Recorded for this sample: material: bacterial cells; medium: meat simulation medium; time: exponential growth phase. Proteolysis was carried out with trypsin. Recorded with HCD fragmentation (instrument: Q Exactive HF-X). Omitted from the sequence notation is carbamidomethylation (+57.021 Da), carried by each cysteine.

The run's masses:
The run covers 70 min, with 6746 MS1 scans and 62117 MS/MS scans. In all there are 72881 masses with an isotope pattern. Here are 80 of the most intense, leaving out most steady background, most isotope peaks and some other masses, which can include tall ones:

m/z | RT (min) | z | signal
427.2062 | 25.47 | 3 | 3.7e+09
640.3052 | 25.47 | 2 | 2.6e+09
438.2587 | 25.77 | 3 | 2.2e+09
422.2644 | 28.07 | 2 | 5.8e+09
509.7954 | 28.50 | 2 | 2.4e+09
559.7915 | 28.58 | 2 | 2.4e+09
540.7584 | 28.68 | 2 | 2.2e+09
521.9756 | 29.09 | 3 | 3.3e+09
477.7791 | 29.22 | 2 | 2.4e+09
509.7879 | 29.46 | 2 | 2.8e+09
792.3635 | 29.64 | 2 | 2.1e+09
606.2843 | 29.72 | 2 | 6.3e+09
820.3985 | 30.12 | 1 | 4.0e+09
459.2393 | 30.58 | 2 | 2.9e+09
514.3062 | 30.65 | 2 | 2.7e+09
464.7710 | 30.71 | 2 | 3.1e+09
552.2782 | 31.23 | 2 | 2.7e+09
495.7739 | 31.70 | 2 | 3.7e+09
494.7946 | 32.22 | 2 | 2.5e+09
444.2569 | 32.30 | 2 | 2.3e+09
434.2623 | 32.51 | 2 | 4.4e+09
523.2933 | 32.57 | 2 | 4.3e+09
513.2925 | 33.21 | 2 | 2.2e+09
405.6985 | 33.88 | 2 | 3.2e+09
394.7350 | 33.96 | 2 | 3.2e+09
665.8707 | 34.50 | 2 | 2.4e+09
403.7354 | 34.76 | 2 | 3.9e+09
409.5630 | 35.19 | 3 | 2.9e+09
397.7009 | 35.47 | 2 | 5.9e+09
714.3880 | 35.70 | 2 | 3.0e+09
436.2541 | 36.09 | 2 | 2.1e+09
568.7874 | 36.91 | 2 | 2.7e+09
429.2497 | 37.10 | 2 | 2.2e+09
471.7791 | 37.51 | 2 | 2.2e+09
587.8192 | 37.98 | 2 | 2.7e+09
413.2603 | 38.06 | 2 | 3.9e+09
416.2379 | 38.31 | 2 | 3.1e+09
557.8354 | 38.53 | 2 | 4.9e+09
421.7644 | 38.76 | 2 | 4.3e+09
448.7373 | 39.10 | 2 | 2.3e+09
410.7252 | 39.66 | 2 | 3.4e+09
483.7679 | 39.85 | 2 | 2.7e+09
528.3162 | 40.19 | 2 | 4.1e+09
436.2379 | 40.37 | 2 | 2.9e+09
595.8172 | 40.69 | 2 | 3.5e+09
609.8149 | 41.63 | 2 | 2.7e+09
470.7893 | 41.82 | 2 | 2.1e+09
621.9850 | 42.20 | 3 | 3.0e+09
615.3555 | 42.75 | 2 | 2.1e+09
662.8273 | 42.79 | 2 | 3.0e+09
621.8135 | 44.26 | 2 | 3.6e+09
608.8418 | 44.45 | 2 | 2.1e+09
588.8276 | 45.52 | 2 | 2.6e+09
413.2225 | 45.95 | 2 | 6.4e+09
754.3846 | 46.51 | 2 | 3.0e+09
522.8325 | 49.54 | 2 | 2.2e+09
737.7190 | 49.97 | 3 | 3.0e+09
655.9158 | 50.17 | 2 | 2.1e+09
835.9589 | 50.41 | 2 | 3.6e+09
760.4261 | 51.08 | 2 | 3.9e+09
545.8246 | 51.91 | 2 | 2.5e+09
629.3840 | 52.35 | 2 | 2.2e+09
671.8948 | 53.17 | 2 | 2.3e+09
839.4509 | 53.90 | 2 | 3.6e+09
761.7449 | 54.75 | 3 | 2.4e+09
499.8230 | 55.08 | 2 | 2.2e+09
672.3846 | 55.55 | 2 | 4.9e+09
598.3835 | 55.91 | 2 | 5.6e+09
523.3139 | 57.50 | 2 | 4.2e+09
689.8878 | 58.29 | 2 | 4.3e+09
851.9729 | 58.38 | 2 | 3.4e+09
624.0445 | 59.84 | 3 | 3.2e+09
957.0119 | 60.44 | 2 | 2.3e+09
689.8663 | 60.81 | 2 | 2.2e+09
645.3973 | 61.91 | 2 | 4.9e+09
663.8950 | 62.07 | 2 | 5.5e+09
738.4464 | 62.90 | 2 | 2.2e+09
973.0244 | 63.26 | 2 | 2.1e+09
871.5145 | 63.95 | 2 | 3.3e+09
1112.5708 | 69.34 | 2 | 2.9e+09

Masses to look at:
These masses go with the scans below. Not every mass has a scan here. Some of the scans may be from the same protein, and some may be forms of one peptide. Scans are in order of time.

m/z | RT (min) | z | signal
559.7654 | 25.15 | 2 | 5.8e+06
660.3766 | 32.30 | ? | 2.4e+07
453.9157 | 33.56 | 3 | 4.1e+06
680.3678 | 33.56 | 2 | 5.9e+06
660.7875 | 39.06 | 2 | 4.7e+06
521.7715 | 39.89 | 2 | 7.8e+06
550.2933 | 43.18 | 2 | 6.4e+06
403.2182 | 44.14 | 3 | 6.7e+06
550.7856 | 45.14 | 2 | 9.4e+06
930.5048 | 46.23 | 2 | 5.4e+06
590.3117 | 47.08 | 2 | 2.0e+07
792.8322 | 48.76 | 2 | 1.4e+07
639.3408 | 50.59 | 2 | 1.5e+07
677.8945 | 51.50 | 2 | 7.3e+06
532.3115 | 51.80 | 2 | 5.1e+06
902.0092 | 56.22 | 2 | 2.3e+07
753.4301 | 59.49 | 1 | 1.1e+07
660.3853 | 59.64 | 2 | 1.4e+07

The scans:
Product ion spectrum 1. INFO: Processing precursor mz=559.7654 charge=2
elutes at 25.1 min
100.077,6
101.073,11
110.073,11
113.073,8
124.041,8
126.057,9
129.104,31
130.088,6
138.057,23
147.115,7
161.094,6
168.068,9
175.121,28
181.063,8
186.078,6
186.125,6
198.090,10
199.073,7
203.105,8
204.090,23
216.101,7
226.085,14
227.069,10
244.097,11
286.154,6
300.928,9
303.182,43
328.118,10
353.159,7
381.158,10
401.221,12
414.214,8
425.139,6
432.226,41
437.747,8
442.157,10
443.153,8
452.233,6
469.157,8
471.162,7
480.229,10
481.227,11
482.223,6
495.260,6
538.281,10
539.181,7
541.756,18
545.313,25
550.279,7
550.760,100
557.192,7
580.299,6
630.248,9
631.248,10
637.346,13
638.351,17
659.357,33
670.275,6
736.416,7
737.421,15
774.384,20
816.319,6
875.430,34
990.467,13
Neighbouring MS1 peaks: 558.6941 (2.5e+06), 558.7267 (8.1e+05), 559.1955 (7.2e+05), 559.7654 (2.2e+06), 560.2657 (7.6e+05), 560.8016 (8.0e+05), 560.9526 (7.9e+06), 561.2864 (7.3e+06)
Assignment: QDTDNLEQR (secure, 99%)
Source protein: DNA-binding response regulator (CKN69_12950, A0A2R8A2E9)
Assigned peaks: 101.073 [a1+] | 175.121 [y1+] | 216.101 [a2+] | 226.085 [b2-H2O+] | 227.069 [b2-NH3+] | 244.097 [b2+] | 286.154 [y2-NH3+] | 303.182 [y2+] | 328.118 [b3-NH3+] | 414.214 [y3-H2O+] | 432.226 [y3+] | 442.157 [b4-H2O+] | 545.313 [y4+] | 550.760 [precursor-H2O++] | 557.192 [b5-NH3+] | 659.357 [y5+] | 670.275 [b6-NH3+] | 774.384 [y6+] | 875.430 [y7+] | 990.467 [y8+]

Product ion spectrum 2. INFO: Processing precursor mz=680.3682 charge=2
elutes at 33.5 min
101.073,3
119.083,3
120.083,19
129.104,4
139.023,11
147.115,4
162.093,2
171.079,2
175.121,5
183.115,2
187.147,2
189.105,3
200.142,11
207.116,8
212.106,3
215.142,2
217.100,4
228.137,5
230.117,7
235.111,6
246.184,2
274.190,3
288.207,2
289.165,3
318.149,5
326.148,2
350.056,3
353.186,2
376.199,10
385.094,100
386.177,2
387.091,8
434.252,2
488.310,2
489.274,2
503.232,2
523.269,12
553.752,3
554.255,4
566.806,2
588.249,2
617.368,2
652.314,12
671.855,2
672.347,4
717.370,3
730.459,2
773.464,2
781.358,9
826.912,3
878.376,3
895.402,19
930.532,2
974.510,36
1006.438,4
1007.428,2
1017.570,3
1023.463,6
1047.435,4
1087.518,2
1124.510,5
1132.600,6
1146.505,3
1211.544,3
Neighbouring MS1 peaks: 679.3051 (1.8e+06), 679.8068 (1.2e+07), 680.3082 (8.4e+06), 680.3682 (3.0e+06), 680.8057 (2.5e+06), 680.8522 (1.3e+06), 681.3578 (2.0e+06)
Assignment: NLDSAEIKDQVK (probable, 90%)
Source protein: AI-2E family transporter (MX635_03545, A0AAW8R9A3)
Assigned peaks: 101.073 [imm(Q)] | 129.104 [y1-H2O+] | 147.115 [y1+] | 200.142 [a2+] | 228.137 [b2+] | 246.184 [y2+] | 489.274 [y4+] | 566.806 [y10++] | 617.368 [y5+] | 671.855 [precursor-NH3++] | 730.459 [y6+] | 930.532 [y8+] | 1017.570 [y9+] | 1132.600 [y10+]
Likely also present: FSTQNEEFSNR, charge 2, m/z 679.81; its peaks: 175.121 [y1+] | 235.111 [b2+] | 289.165 [y2+] | 376.199 [y3+] | 523.269 [y4+] | 652.314 [y5+] | 781.358 [y6+] | 895.402 [y7+] | 1023.463 [y8+] | 1124.510 [y9+] | 1211.544 [y10+]

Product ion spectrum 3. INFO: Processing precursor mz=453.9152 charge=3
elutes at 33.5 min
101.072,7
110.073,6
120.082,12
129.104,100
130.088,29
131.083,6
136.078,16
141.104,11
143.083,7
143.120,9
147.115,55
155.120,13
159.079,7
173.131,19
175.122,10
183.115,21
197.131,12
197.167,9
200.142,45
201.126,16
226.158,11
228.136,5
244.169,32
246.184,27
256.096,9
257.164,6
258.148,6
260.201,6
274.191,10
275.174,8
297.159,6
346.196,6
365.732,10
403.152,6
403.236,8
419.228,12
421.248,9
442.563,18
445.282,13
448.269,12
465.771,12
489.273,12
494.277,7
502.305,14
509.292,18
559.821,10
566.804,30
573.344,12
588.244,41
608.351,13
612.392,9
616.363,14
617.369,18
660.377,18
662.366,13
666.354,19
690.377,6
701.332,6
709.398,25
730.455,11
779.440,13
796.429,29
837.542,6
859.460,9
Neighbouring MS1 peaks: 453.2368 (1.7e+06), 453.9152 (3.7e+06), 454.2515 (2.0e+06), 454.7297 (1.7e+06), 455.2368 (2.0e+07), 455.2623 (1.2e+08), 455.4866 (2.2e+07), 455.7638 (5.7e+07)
The same neutral mass as scan 2, in a different charge state and at about the same time. Shared peaks include scan 2's b2+, y1+, y2+, y4+, y5+, y6+ and y10++.
Assignment: NLDSAEIKDQVK (secure, 99%)
Source protein: AI-2E family transporter (MX635_03545, A0AAW8R9A3)
Assigned peaks: 101.072 [imm(Q)] | 129.104 [y1-H2O+] | 130.088 [y1-NH3+] | 147.115 [y1+] | 200.142 [a2+] | 228.136 [b2+] | 246.184 [y2+] | 365.732 [y6++] | 403.152 [DSAE internal] | 421.248 [y7-H2O++] | 465.771 [y8++] | 489.273 [y4+] | 509.292 [y9++] | 566.804 [y10++] | 617.369 [y5+] | 730.455 [y6+]

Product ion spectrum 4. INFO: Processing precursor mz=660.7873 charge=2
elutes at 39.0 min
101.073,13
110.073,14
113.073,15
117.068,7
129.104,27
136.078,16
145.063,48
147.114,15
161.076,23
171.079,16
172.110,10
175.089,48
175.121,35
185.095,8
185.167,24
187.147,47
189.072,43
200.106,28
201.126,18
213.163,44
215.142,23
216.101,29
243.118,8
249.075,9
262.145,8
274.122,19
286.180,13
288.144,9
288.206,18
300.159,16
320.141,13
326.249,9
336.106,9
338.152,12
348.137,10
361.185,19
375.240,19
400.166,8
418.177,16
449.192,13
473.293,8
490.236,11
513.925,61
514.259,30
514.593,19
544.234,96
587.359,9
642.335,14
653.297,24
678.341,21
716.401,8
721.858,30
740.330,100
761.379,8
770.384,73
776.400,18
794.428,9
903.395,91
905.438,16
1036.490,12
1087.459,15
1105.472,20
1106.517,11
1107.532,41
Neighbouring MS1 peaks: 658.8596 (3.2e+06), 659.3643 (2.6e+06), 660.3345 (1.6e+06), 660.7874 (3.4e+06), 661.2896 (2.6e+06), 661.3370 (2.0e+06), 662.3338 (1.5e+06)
Assignment: SGSWYSYEGER (secure, 99%)
Source protein: Protein RecA (recA, A0A1D2LR48, Brochothrix thermosphacta)
Assigned peaks: 117.068 [a2+] | 136.078 [imm(Y)] | 145.063 [b2+] | 175.121 [y1+] | 361.185 [y3+] | 400.166 [b4-H2O+] | 418.177 [b4+] | 490.236 [y4+] | 653.297 [y5+] | 740.330 [y6+] | 903.395 [y7+]
Likely also present: TIAMESTDGLQR, charge 2, m/z 661.33; its peaks: 215.142 [b2+] | 286.180 [b3+] | 776.400 [y7+] | 905.438 [y8+] | 1036.490 [y9+]

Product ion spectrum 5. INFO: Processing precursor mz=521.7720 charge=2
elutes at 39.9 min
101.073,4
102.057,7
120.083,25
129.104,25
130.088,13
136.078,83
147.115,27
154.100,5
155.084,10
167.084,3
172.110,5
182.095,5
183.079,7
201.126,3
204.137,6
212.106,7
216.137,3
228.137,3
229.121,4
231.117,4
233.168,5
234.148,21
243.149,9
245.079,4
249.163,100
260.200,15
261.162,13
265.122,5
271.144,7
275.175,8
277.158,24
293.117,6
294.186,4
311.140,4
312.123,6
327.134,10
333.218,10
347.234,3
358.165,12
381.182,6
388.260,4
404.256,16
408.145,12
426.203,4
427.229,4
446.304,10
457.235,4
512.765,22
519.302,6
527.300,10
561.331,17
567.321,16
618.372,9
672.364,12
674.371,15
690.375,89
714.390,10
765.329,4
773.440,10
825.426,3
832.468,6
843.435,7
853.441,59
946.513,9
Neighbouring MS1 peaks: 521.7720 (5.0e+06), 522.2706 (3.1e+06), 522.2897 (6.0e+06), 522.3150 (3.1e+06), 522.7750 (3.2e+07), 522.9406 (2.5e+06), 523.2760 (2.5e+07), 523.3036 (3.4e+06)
Assignment: QAEFYGSLK (secure, 99%)
Source protein: DNA-binding response regulator (CKN69_12950, A0A2R8A2E9)
Assigned peaks: 101.073 [a1+] | 102.057 [imm(E)] | 120.083 [imm(F)] | 129.104 [y1-H2O+] | 130.088 [y1-NH3+] | 136.078 [imm(Y)] | 147.115 [y1+] | 172.110 [a2+] | 182.095 [b2-H2O+] | 183.079 [b2-NH3+] | 260.200 [y2+] | 311.140 [b3-H2O+] | 312.123 [b3-NH3+] | 347.234 [y3+] | 404.256 [y4+] | 512.765 [precursor-H2O++] | 567.321 [y5+] | 714.390 [y6+] | 765.329 [b7-H2O+] | 825.426 [y7-H2O+] | 843.435 [y7+]
Likely also present: GGGVVFGPTPR, charge 2, m/z 522.29; its peaks: 271.144 [b4+] | 527.300 [y5+] | 674.371 [y6+] | 773.440 [y7+]

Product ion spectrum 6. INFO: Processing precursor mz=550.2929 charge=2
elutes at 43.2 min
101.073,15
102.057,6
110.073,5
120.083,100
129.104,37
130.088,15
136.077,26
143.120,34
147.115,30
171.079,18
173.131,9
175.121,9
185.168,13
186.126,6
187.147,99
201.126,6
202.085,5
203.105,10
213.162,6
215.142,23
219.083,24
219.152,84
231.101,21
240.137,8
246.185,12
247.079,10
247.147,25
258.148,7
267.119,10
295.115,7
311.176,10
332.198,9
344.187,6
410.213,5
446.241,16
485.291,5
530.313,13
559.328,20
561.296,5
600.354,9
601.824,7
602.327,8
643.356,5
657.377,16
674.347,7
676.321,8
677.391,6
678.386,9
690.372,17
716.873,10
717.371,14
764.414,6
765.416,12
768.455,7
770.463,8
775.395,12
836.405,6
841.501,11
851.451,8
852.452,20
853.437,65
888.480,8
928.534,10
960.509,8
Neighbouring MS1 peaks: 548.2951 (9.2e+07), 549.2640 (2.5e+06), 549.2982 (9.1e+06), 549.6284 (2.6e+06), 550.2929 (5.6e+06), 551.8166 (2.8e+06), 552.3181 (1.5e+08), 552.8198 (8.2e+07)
Assignment: FVYMINGQK (secure, 99%)
Source protein: DNA-binding response regulator (CKN69_12950, A0A2R8A2E9)
Assigned peaks: 101.073 [imm(Q)] | 120.083 [imm(F)] | 129.104 [y1-H2O+] | 130.088 [y1-NH3+] | 136.077 [imm(Y)] | 147.115 [y1+] | 219.152 [a2+] | 247.147 [b2+] | 258.148 [y2-NH3+] | 332.198 [y3+] | 410.213 [b3+] | 446.241 [y4+] | 559.328 [y5+] | 690.372 [y6+] | 836.405 [y7-NH3+] | 853.437 [y7+]
Likely also present: TLTELEGKVDADEVK, charge 3, m/z 549.63; its peaks: 215.142 [b2+] | 246.185 [y2+] | 561.296 [y5+] | 676.321 [y6+] | 775.395 [y7+] | 960.509 [y9+]

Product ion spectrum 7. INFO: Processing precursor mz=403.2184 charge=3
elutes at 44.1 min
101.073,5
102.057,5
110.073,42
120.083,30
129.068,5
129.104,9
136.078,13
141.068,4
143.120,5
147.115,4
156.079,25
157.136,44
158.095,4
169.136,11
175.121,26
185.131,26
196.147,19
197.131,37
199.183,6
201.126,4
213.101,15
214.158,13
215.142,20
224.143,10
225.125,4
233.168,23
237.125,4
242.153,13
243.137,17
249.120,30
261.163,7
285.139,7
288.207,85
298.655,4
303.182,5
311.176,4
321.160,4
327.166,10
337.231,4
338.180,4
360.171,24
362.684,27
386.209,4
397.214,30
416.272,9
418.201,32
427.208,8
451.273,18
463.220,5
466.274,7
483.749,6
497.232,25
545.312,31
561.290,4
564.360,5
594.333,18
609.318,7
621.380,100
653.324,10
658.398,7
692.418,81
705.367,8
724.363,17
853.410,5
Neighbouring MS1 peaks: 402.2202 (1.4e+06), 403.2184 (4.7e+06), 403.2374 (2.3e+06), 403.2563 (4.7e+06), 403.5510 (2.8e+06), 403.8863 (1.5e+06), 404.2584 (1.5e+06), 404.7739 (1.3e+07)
Assignment: QLLAESDIYR (probable, 90%)
Source protein: ABC transporter ATP-binding protein (RAK27_02765, A0AAW9K1C2)
Assigned peaks: 101.073 [a1+] | 102.057 [imm(E)] | 136.078 [imm(Y)] | 158.095 [y1-NH3+] | 175.121 [y1+] | 214.158 [a2+] | 224.143 [b2-H2O+] | 225.125 [b2-NH3+] | 242.153 [b2+] | 285.139 [y7+++] | 321.160 [y2-NH3+] | 327.166 [y5++] | 338.180 [y2+] | 397.214 [precursor-H2O+++] | 418.201 [y7-H2O++] | 427.208 [y7++] | 451.273 [y3+] | 483.749 [y8++] | 653.324 [y5+] | 853.410 [y7+]

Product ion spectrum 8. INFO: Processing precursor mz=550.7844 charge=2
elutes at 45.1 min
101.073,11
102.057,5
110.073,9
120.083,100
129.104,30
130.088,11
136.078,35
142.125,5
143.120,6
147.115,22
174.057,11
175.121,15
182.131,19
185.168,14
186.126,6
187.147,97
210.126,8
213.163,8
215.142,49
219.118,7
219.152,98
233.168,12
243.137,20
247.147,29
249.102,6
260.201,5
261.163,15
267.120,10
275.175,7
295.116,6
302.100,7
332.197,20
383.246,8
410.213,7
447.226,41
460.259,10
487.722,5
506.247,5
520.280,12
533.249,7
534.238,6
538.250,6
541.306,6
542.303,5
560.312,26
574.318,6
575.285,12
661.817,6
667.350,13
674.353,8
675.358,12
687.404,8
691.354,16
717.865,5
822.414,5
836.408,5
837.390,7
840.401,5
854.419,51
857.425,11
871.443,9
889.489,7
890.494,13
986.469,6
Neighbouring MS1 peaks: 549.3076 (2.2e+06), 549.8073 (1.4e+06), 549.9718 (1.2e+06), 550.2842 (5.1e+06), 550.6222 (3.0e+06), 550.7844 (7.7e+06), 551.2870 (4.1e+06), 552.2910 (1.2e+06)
Compared with scan 6, this peptide measures about 0.98 Da heavier. Recurring here: scan 6's b2+, b3+, y1+ and y3+. Shifted by that mass: that scan's y4+ to 447.226, y5+ to 560.312, y6+ to 691.354, y7+ to 854.419.
Assignment: FVYMIN[+0.9840]GQK (secure, 99%)
Source protein: DNA-binding response regulator (CKN69_12950, A0A2R8A2E9)
Assigned peaks: 101.073 [imm(Q)] | 120.083 [imm(F)] | 129.104 [y1-H2O+] | 130.088 [y1-NH3+] | 136.078 [imm(Y)] | 147.115 [y1+] | 219.152 [a2+] | 247.147 [b2+] | 267.120 [YM-CO internal] | 275.175 [y2+] | 295.116 [YM internal] | 332.197 [y3+] | 410.213 [b3+] | 447.226 [y4+] | 560.312 [y5+] | 691.354 [y6+] | 837.390 [y7-NH3+] | 854.419 [y7+]

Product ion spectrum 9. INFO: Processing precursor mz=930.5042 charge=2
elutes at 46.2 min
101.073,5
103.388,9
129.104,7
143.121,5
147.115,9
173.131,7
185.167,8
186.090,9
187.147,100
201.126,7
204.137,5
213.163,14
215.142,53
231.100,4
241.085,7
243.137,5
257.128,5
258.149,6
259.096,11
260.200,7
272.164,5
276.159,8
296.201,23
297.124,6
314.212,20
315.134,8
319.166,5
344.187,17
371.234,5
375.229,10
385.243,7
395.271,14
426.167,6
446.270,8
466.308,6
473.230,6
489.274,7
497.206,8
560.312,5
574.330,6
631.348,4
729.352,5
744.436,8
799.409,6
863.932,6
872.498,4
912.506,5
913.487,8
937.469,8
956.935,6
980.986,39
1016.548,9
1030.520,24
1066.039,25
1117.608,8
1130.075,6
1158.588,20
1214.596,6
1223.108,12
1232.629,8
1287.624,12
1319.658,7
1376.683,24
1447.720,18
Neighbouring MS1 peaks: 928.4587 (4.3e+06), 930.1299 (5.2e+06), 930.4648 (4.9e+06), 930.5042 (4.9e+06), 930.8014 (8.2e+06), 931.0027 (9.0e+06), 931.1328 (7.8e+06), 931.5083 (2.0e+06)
Assignment: VLTVAGSDTSGGAGLQADLK (secure, 99%)
Source protein: pyridoxal kinase (thiD, A0A2R8A3N0)
Assigned peaks: 101.073 [imm(Q)] | 129.104 [y1-H2O+] | 147.115 [y1+] | 185.167 [a2+] | 186.090 [GGA internal] | 213.163 [b2+] | 260.200 [y2+] | 272.164 [TVA internal] | 296.201 [b3-H2O+] | 314.212 [b3+] | 315.134 [QAD internal] | 375.229 [y3+] | 395.271 [b4-H2O+] | 446.270 [y4+] | 466.308 [b5-H2O+] | 574.330 [y5+] | 744.436 [y7+] | 872.498 [y9+] | 1016.548 [y11+] | 1117.608 [y12+] | 1232.629 [y13+] | 1319.658 [y14+] | 1376.683 [y15+] | 1447.720 [y16+]
Likely also present: TLEEGQAVSFEVEEGNRGPQAANVEK, charge 3, m/z 930.13; its peaks: 215.142 [b2+] | 276.159 [y2+] | 344.187 [b3+] | 473.230 [b4+] | 489.274 [y4+] | 560.312 [y5+] | 631.348 [y6+] | 729.352 [b7+] | 913.487 [y9+]

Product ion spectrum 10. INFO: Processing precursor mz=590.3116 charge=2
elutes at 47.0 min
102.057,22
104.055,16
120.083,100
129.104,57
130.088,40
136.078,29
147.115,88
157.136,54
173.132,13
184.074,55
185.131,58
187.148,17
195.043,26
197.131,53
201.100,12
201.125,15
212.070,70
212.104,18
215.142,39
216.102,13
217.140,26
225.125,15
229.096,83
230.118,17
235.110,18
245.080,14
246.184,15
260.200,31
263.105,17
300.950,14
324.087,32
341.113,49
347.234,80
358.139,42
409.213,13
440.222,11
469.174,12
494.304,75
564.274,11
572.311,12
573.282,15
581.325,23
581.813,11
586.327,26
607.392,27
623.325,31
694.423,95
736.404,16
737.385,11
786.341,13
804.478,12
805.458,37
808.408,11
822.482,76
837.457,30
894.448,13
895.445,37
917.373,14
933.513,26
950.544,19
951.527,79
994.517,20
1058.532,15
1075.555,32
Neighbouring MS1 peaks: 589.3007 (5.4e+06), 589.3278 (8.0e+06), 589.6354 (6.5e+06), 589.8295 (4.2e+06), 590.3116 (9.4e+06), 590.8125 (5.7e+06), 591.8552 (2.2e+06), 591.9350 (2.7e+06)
Assignment: NNEQSLFSIK (secure, 99%)
Source protein: DNA-binding response regulator (CKN69_12950, A0A2R8A2E9)
Assigned peaks: 102.057 [imm(E)] | 120.083 [imm(F)] | 129.104 [y1-H2O+] | 130.088 [y1-NH3+] | 147.115 [y1+] | 173.132 [SL-CO internal] | 201.100 [a2+] | 201.125 [SL internal] | 212.070 [b2-NH3+] | 216.102 [QS internal] | 229.096 [b2+] | 235.110 [FS internal] | 260.200 [y2+] | 341.113 [b3-NH3+] | 347.234 [y3+] | 358.139 [b3+] | 469.174 [b4-NH3+] | 494.304 [y4+] | 607.392 [y5+] | 694.423 [y6+] | 804.478 [y7-H2O+] | 805.458 [y7-NH3+] | 822.482 [y7+] | 933.513 [y8-H2O+] | 951.527 [y8+]

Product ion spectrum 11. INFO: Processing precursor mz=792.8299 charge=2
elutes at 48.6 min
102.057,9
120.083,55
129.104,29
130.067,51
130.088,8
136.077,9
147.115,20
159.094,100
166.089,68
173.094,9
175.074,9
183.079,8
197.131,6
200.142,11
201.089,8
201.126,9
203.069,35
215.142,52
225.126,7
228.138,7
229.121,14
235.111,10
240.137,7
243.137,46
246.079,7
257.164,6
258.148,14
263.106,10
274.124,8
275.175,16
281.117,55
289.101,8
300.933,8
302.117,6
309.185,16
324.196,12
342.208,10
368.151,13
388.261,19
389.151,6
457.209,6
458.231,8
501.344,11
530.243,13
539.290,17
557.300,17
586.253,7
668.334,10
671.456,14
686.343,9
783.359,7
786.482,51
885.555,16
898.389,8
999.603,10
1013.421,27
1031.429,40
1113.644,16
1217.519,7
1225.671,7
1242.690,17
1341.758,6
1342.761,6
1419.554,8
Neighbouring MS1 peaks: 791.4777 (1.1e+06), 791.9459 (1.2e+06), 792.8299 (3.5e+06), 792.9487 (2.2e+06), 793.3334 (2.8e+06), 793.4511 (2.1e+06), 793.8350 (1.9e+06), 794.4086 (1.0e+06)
Assignment: EAEKVEDDDWSDF (secure, 99%)
Source protein: PspC domain-containing protein (MX635_08160, A0AAW8R9N2)
Assigned peaks: 102.057 [a1+] | 120.083 [imm(F)] | 159.094 [imm(W)] | 166.089 [y1+] | 173.094 [a2+] | 175.074 [SD-CO internal] | 183.079 [b2-H2O+] | 201.089 [b2+] | 201.126 [VE-CO internal] | 203.069 [SD internal] | 229.121 [VE internal] | 240.137 [EK-H2O internal] | 258.148 [EK internal] | 263.106 [y2-H2O+] | 274.124 [WS internal] | 281.117 [y2+] | 302.117 [DW internal] | 368.151 [y3+] | 389.151 [DWS internal] | 458.231 [b4+] | 539.290 [b5-H2O+] | 557.300 [b5+] | 668.334 [b6-H2O+] | 686.343 [b6+] | 783.359 [b7-H2O+] | 898.389 [b8-H2O+] | 1013.421 [b9-H2O+] | 1031.429 [b9+] | 1217.519 [b10+]

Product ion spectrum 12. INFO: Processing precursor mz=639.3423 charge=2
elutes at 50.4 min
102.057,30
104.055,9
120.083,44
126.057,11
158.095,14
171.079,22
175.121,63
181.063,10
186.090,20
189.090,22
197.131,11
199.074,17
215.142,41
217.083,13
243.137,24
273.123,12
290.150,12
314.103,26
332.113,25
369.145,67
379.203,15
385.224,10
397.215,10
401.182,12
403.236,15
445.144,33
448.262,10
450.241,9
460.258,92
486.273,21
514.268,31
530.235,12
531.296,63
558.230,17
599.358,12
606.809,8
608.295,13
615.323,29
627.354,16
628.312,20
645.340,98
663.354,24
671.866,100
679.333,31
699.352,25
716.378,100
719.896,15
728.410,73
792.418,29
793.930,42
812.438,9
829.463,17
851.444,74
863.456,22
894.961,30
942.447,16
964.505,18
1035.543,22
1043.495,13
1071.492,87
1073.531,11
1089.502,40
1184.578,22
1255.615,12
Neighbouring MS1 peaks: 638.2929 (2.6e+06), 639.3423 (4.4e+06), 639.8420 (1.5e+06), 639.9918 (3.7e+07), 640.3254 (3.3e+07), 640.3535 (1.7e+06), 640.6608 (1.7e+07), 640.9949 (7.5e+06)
Assignment: ELATALACGPFK (secure, 99%)
Source protein: pyridoxal kinase (thiD, A0A2R8A3N0)
Assigned peaks: 102.057 [a1+] | 120.083 [imm(F)] | 215.142 [a2+] | 243.137 [b2+] | 397.215 [b4-H2O+] | 448.262 [y4+] | 608.295 [y5+] | 679.333 [y6+] | 792.418 [y7+] | 863.456 [y8+] | 964.505 [y9+] | 1035.543 [y10+]

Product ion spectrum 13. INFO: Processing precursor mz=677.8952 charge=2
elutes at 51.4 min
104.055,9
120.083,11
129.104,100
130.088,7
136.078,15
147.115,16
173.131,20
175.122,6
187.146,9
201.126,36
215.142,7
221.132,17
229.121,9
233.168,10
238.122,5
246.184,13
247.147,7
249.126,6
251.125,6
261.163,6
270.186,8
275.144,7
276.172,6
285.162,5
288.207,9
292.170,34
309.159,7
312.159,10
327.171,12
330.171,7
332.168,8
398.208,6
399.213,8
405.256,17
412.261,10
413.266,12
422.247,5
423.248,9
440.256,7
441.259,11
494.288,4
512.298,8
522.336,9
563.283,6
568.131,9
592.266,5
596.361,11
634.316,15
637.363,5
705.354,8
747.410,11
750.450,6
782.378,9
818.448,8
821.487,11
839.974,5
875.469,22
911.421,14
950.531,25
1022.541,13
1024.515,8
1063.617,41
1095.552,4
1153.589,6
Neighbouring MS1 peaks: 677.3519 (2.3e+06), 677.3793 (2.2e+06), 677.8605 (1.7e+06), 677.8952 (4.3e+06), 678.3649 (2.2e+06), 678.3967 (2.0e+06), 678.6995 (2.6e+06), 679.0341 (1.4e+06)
Assignment: YKIEALDYIVK (secure, 99%)
Source protein: DNA-binding response regulator (CKN69_12950, A0A2R8A2E9)
Assigned peaks: 129.104 [y1-H2O+] | 130.088 [y1-NH3+] | 136.078 [imm(Y)] | 147.115 [y1+] | 246.184 [y2+] | 275.144 [b2-NH3+] | 292.170 [b2+] | 405.256 [b3+] | 522.336 [y4+] | 596.361 [y10++] | 637.363 [y5+] | 750.450 [y6+] | 821.487 [y7+] | 950.531 [y8+] | 1063.617 [y9+]
Likely also present: DLTIESYEDLR, charge 2, m/z 677.34; its peaks: 175.122 [y1+] | 229.121 [b2+] | 288.207 [y2+] | 330.171 [b3+] | 782.378 [y6+] | 911.421 [y7+] | 1024.515 [y8+]

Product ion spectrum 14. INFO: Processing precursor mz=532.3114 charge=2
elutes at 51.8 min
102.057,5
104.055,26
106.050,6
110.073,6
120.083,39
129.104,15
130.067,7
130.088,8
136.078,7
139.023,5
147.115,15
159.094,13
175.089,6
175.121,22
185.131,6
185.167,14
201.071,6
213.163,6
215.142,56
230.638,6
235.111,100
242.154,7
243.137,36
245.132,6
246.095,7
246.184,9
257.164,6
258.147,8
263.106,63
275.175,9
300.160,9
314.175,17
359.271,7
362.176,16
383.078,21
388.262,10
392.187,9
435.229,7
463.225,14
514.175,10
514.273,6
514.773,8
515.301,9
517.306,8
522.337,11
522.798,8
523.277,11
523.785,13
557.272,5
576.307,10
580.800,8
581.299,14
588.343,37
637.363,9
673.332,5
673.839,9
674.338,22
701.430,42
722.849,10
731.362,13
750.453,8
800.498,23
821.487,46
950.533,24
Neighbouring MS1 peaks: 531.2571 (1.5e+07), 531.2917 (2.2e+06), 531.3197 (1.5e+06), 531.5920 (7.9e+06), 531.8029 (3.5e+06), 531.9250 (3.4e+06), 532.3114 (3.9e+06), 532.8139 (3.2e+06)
Relative to scan 13, the neutral mass is about 291.17 Da lighter. Shared peaks include that scan's y1+, y2+, y4+, y5+, y6+, y7+ and y8+.
Assignment: IEALDYIVK (secure, 99%)
Source protein: DNA-binding response regulator (CKN69_12950, A0A2R8A2E9)
Assigned peaks: 102.057 [imm(E)] | 129.104 [y1-H2O+] | 130.088 [y1-NH3+] | 136.078 [imm(Y)] | 147.115 [y1+] | 215.142 [a2+] | 243.137 [b2+] | 246.184 [y2+] | 300.160 [ALD internal] | 314.175 [b3+] | 359.271 [y3+] | 392.187 [LDY internal] | 463.225 [ALDY internal] | 522.337 [y4+] | 637.363 [y5+] | 750.453 [y6+] | 821.487 [y7+] | 950.533 [y8+]

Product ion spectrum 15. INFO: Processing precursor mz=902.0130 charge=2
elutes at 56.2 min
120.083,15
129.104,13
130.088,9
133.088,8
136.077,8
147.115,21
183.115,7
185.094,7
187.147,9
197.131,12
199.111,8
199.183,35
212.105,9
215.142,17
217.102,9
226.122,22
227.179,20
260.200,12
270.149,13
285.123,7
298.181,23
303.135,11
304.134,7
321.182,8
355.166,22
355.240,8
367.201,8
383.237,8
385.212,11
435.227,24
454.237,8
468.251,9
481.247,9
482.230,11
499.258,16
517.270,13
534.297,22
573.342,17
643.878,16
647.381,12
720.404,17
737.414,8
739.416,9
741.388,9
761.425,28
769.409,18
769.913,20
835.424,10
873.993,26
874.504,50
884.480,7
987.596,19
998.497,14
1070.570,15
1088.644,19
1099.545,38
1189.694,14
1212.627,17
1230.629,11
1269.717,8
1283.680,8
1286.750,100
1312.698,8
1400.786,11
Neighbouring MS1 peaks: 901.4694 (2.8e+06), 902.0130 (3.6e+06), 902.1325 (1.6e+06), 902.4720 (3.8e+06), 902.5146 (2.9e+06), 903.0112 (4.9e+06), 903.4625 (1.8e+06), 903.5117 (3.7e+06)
Assignment: LTTSNPTTLLNIVNSSK (secure, 99%)
Source protein: DNA-binding response regulator (CKN69_12950, A0A2R8A2E9)
Assigned peaks: 129.104 [y1-H2O+] | 130.088 [y1-NH3+] | 147.115 [y1+] | 187.147 [a2+] | 197.131 [b2-H2O+] | 199.111 [PT internal] | 199.183 [LL-CO internal] | 212.105 [NP internal] | 215.142 [b2+] | 227.179 [LL internal] | 285.123 [TSN-H2O internal] | 298.181 [b3-H2O+] | 303.135 [TSN internal] | 321.182 [y3+] | 385.212 [b4-H2O+] | 435.227 [y4+] | 499.258 [b5-H2O+] | 517.270 [b5+] | 534.297 [y5+] | 643.878 [y12++] | 647.381 [y6+] | 761.425 [y7+] | 874.504 [y8+] | 987.596 [y9+] | 1088.644 [y10+] | 1189.694 [y11+] | 1269.717 [b12+] | 1286.750 [y12+] | 1400.786 [y13+]

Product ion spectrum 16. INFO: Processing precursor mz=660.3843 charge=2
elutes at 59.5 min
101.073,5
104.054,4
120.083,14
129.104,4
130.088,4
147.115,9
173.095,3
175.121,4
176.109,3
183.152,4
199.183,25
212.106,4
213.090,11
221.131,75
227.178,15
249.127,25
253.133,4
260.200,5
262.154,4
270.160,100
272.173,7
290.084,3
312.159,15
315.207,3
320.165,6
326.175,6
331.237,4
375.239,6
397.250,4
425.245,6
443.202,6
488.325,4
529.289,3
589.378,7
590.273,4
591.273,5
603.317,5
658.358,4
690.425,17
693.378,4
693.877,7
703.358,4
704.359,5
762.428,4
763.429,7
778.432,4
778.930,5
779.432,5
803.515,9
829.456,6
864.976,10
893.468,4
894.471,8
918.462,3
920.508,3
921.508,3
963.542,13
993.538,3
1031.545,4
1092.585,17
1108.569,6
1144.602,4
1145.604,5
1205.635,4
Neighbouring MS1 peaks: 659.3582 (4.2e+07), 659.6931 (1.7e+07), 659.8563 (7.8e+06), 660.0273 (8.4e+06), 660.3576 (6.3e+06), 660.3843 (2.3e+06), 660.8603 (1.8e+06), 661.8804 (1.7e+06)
Assignment: LLECLTTIISR at M+1 (uncertain, 50%); else LLECLTTILSR at M+1 (uncertain, 50%)
Leucine and isoleucine cannot be told apart here.
Source protein: DNA-binding response regulator (CKN69_12950, A0A2R8A2E9)
Assigned peaks (first sequence): 175.121 [y1+] | 199.183 [a2+] | 227.178 [b2+] | 262.154 [y2+] | 375.239 [y3+] | 488.325 [y4+] | 589.378 [y5+] | 690.425 [y6+] | 803.515 [y7+] | 963.542 [y8+] | 1092.585 [y9+]

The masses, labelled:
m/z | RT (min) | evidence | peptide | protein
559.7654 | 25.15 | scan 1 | QDTDNLEQR | DNA-binding response regulator (A0A2R8A2E9)
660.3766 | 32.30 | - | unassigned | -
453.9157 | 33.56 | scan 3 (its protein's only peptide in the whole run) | NLDSAEIKDQVK | AI-2E family transporter (A0AAW8R9A3) (rests on one peptide)
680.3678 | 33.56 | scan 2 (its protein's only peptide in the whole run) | NLDSAEIKDQVK | AI-2E family transporter (A0AAW8R9A3) (rests on one peptide)
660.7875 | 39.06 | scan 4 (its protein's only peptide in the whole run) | SGSWYSYEGER | recA (rests on one peptide)
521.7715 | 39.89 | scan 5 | QAEFYGSLK | DNA-binding response regulator (A0A2R8A2E9)
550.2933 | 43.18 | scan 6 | FVYMINGQK | DNA-binding response regulator (A0A2R8A2E9)
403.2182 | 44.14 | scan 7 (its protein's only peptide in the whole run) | QLLAESDIYR | ABC transporter ATP-binding protein (A0AAW9K1C2) (rests on one peptide)
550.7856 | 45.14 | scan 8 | FVYMIN[+0.9840]GQK | DNA-binding response regulator (A0A2R8A2E9)
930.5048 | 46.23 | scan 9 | VLTVAGSDTSGGAGLQADLK | thiD
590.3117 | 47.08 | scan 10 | NNEQSLFSIK | DNA-binding response regulator (A0A2R8A2E9)
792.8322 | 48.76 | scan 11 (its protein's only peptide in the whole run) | EAEKVEDDDWSDF | PspC domain-containing protein (A0AAW8R9N2) (rests on one peptide)
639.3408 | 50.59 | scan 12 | ELATALACGPFK | thiD
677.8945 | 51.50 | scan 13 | YKIEALDYIVK | DNA-binding response regulator (A0A2R8A2E9)
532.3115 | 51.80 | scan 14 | IEALDYIVK | DNA-binding response regulator (A0A2R8A2E9)
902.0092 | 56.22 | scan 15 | LTTSNPTTLLNIVNSSK | DNA-binding response regulator (A0A2R8A2E9)
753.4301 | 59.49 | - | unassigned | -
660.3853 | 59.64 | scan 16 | LLECLTTIISR at M+1 (I or L uncertain) | DNA-binding response regulator (A0A2R8A2E9)

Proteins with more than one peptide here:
- Scans 1, 5, 6, 8, 10, 13, 14, 15 and 16: 8 peptides of DNA-binding response regulator (CKN69_12950, A0A2R8A2E9). These scans cover residues 36-52, 102-132, 136-145, 178-186 and 220-228 of its 246 residues.
- Scans 9 and 12: 2 peptides of pyridoxal kinase (thiD, A0A2R8A3N0). These scans cover residues 6-25 and 65-76 of its 268 residues.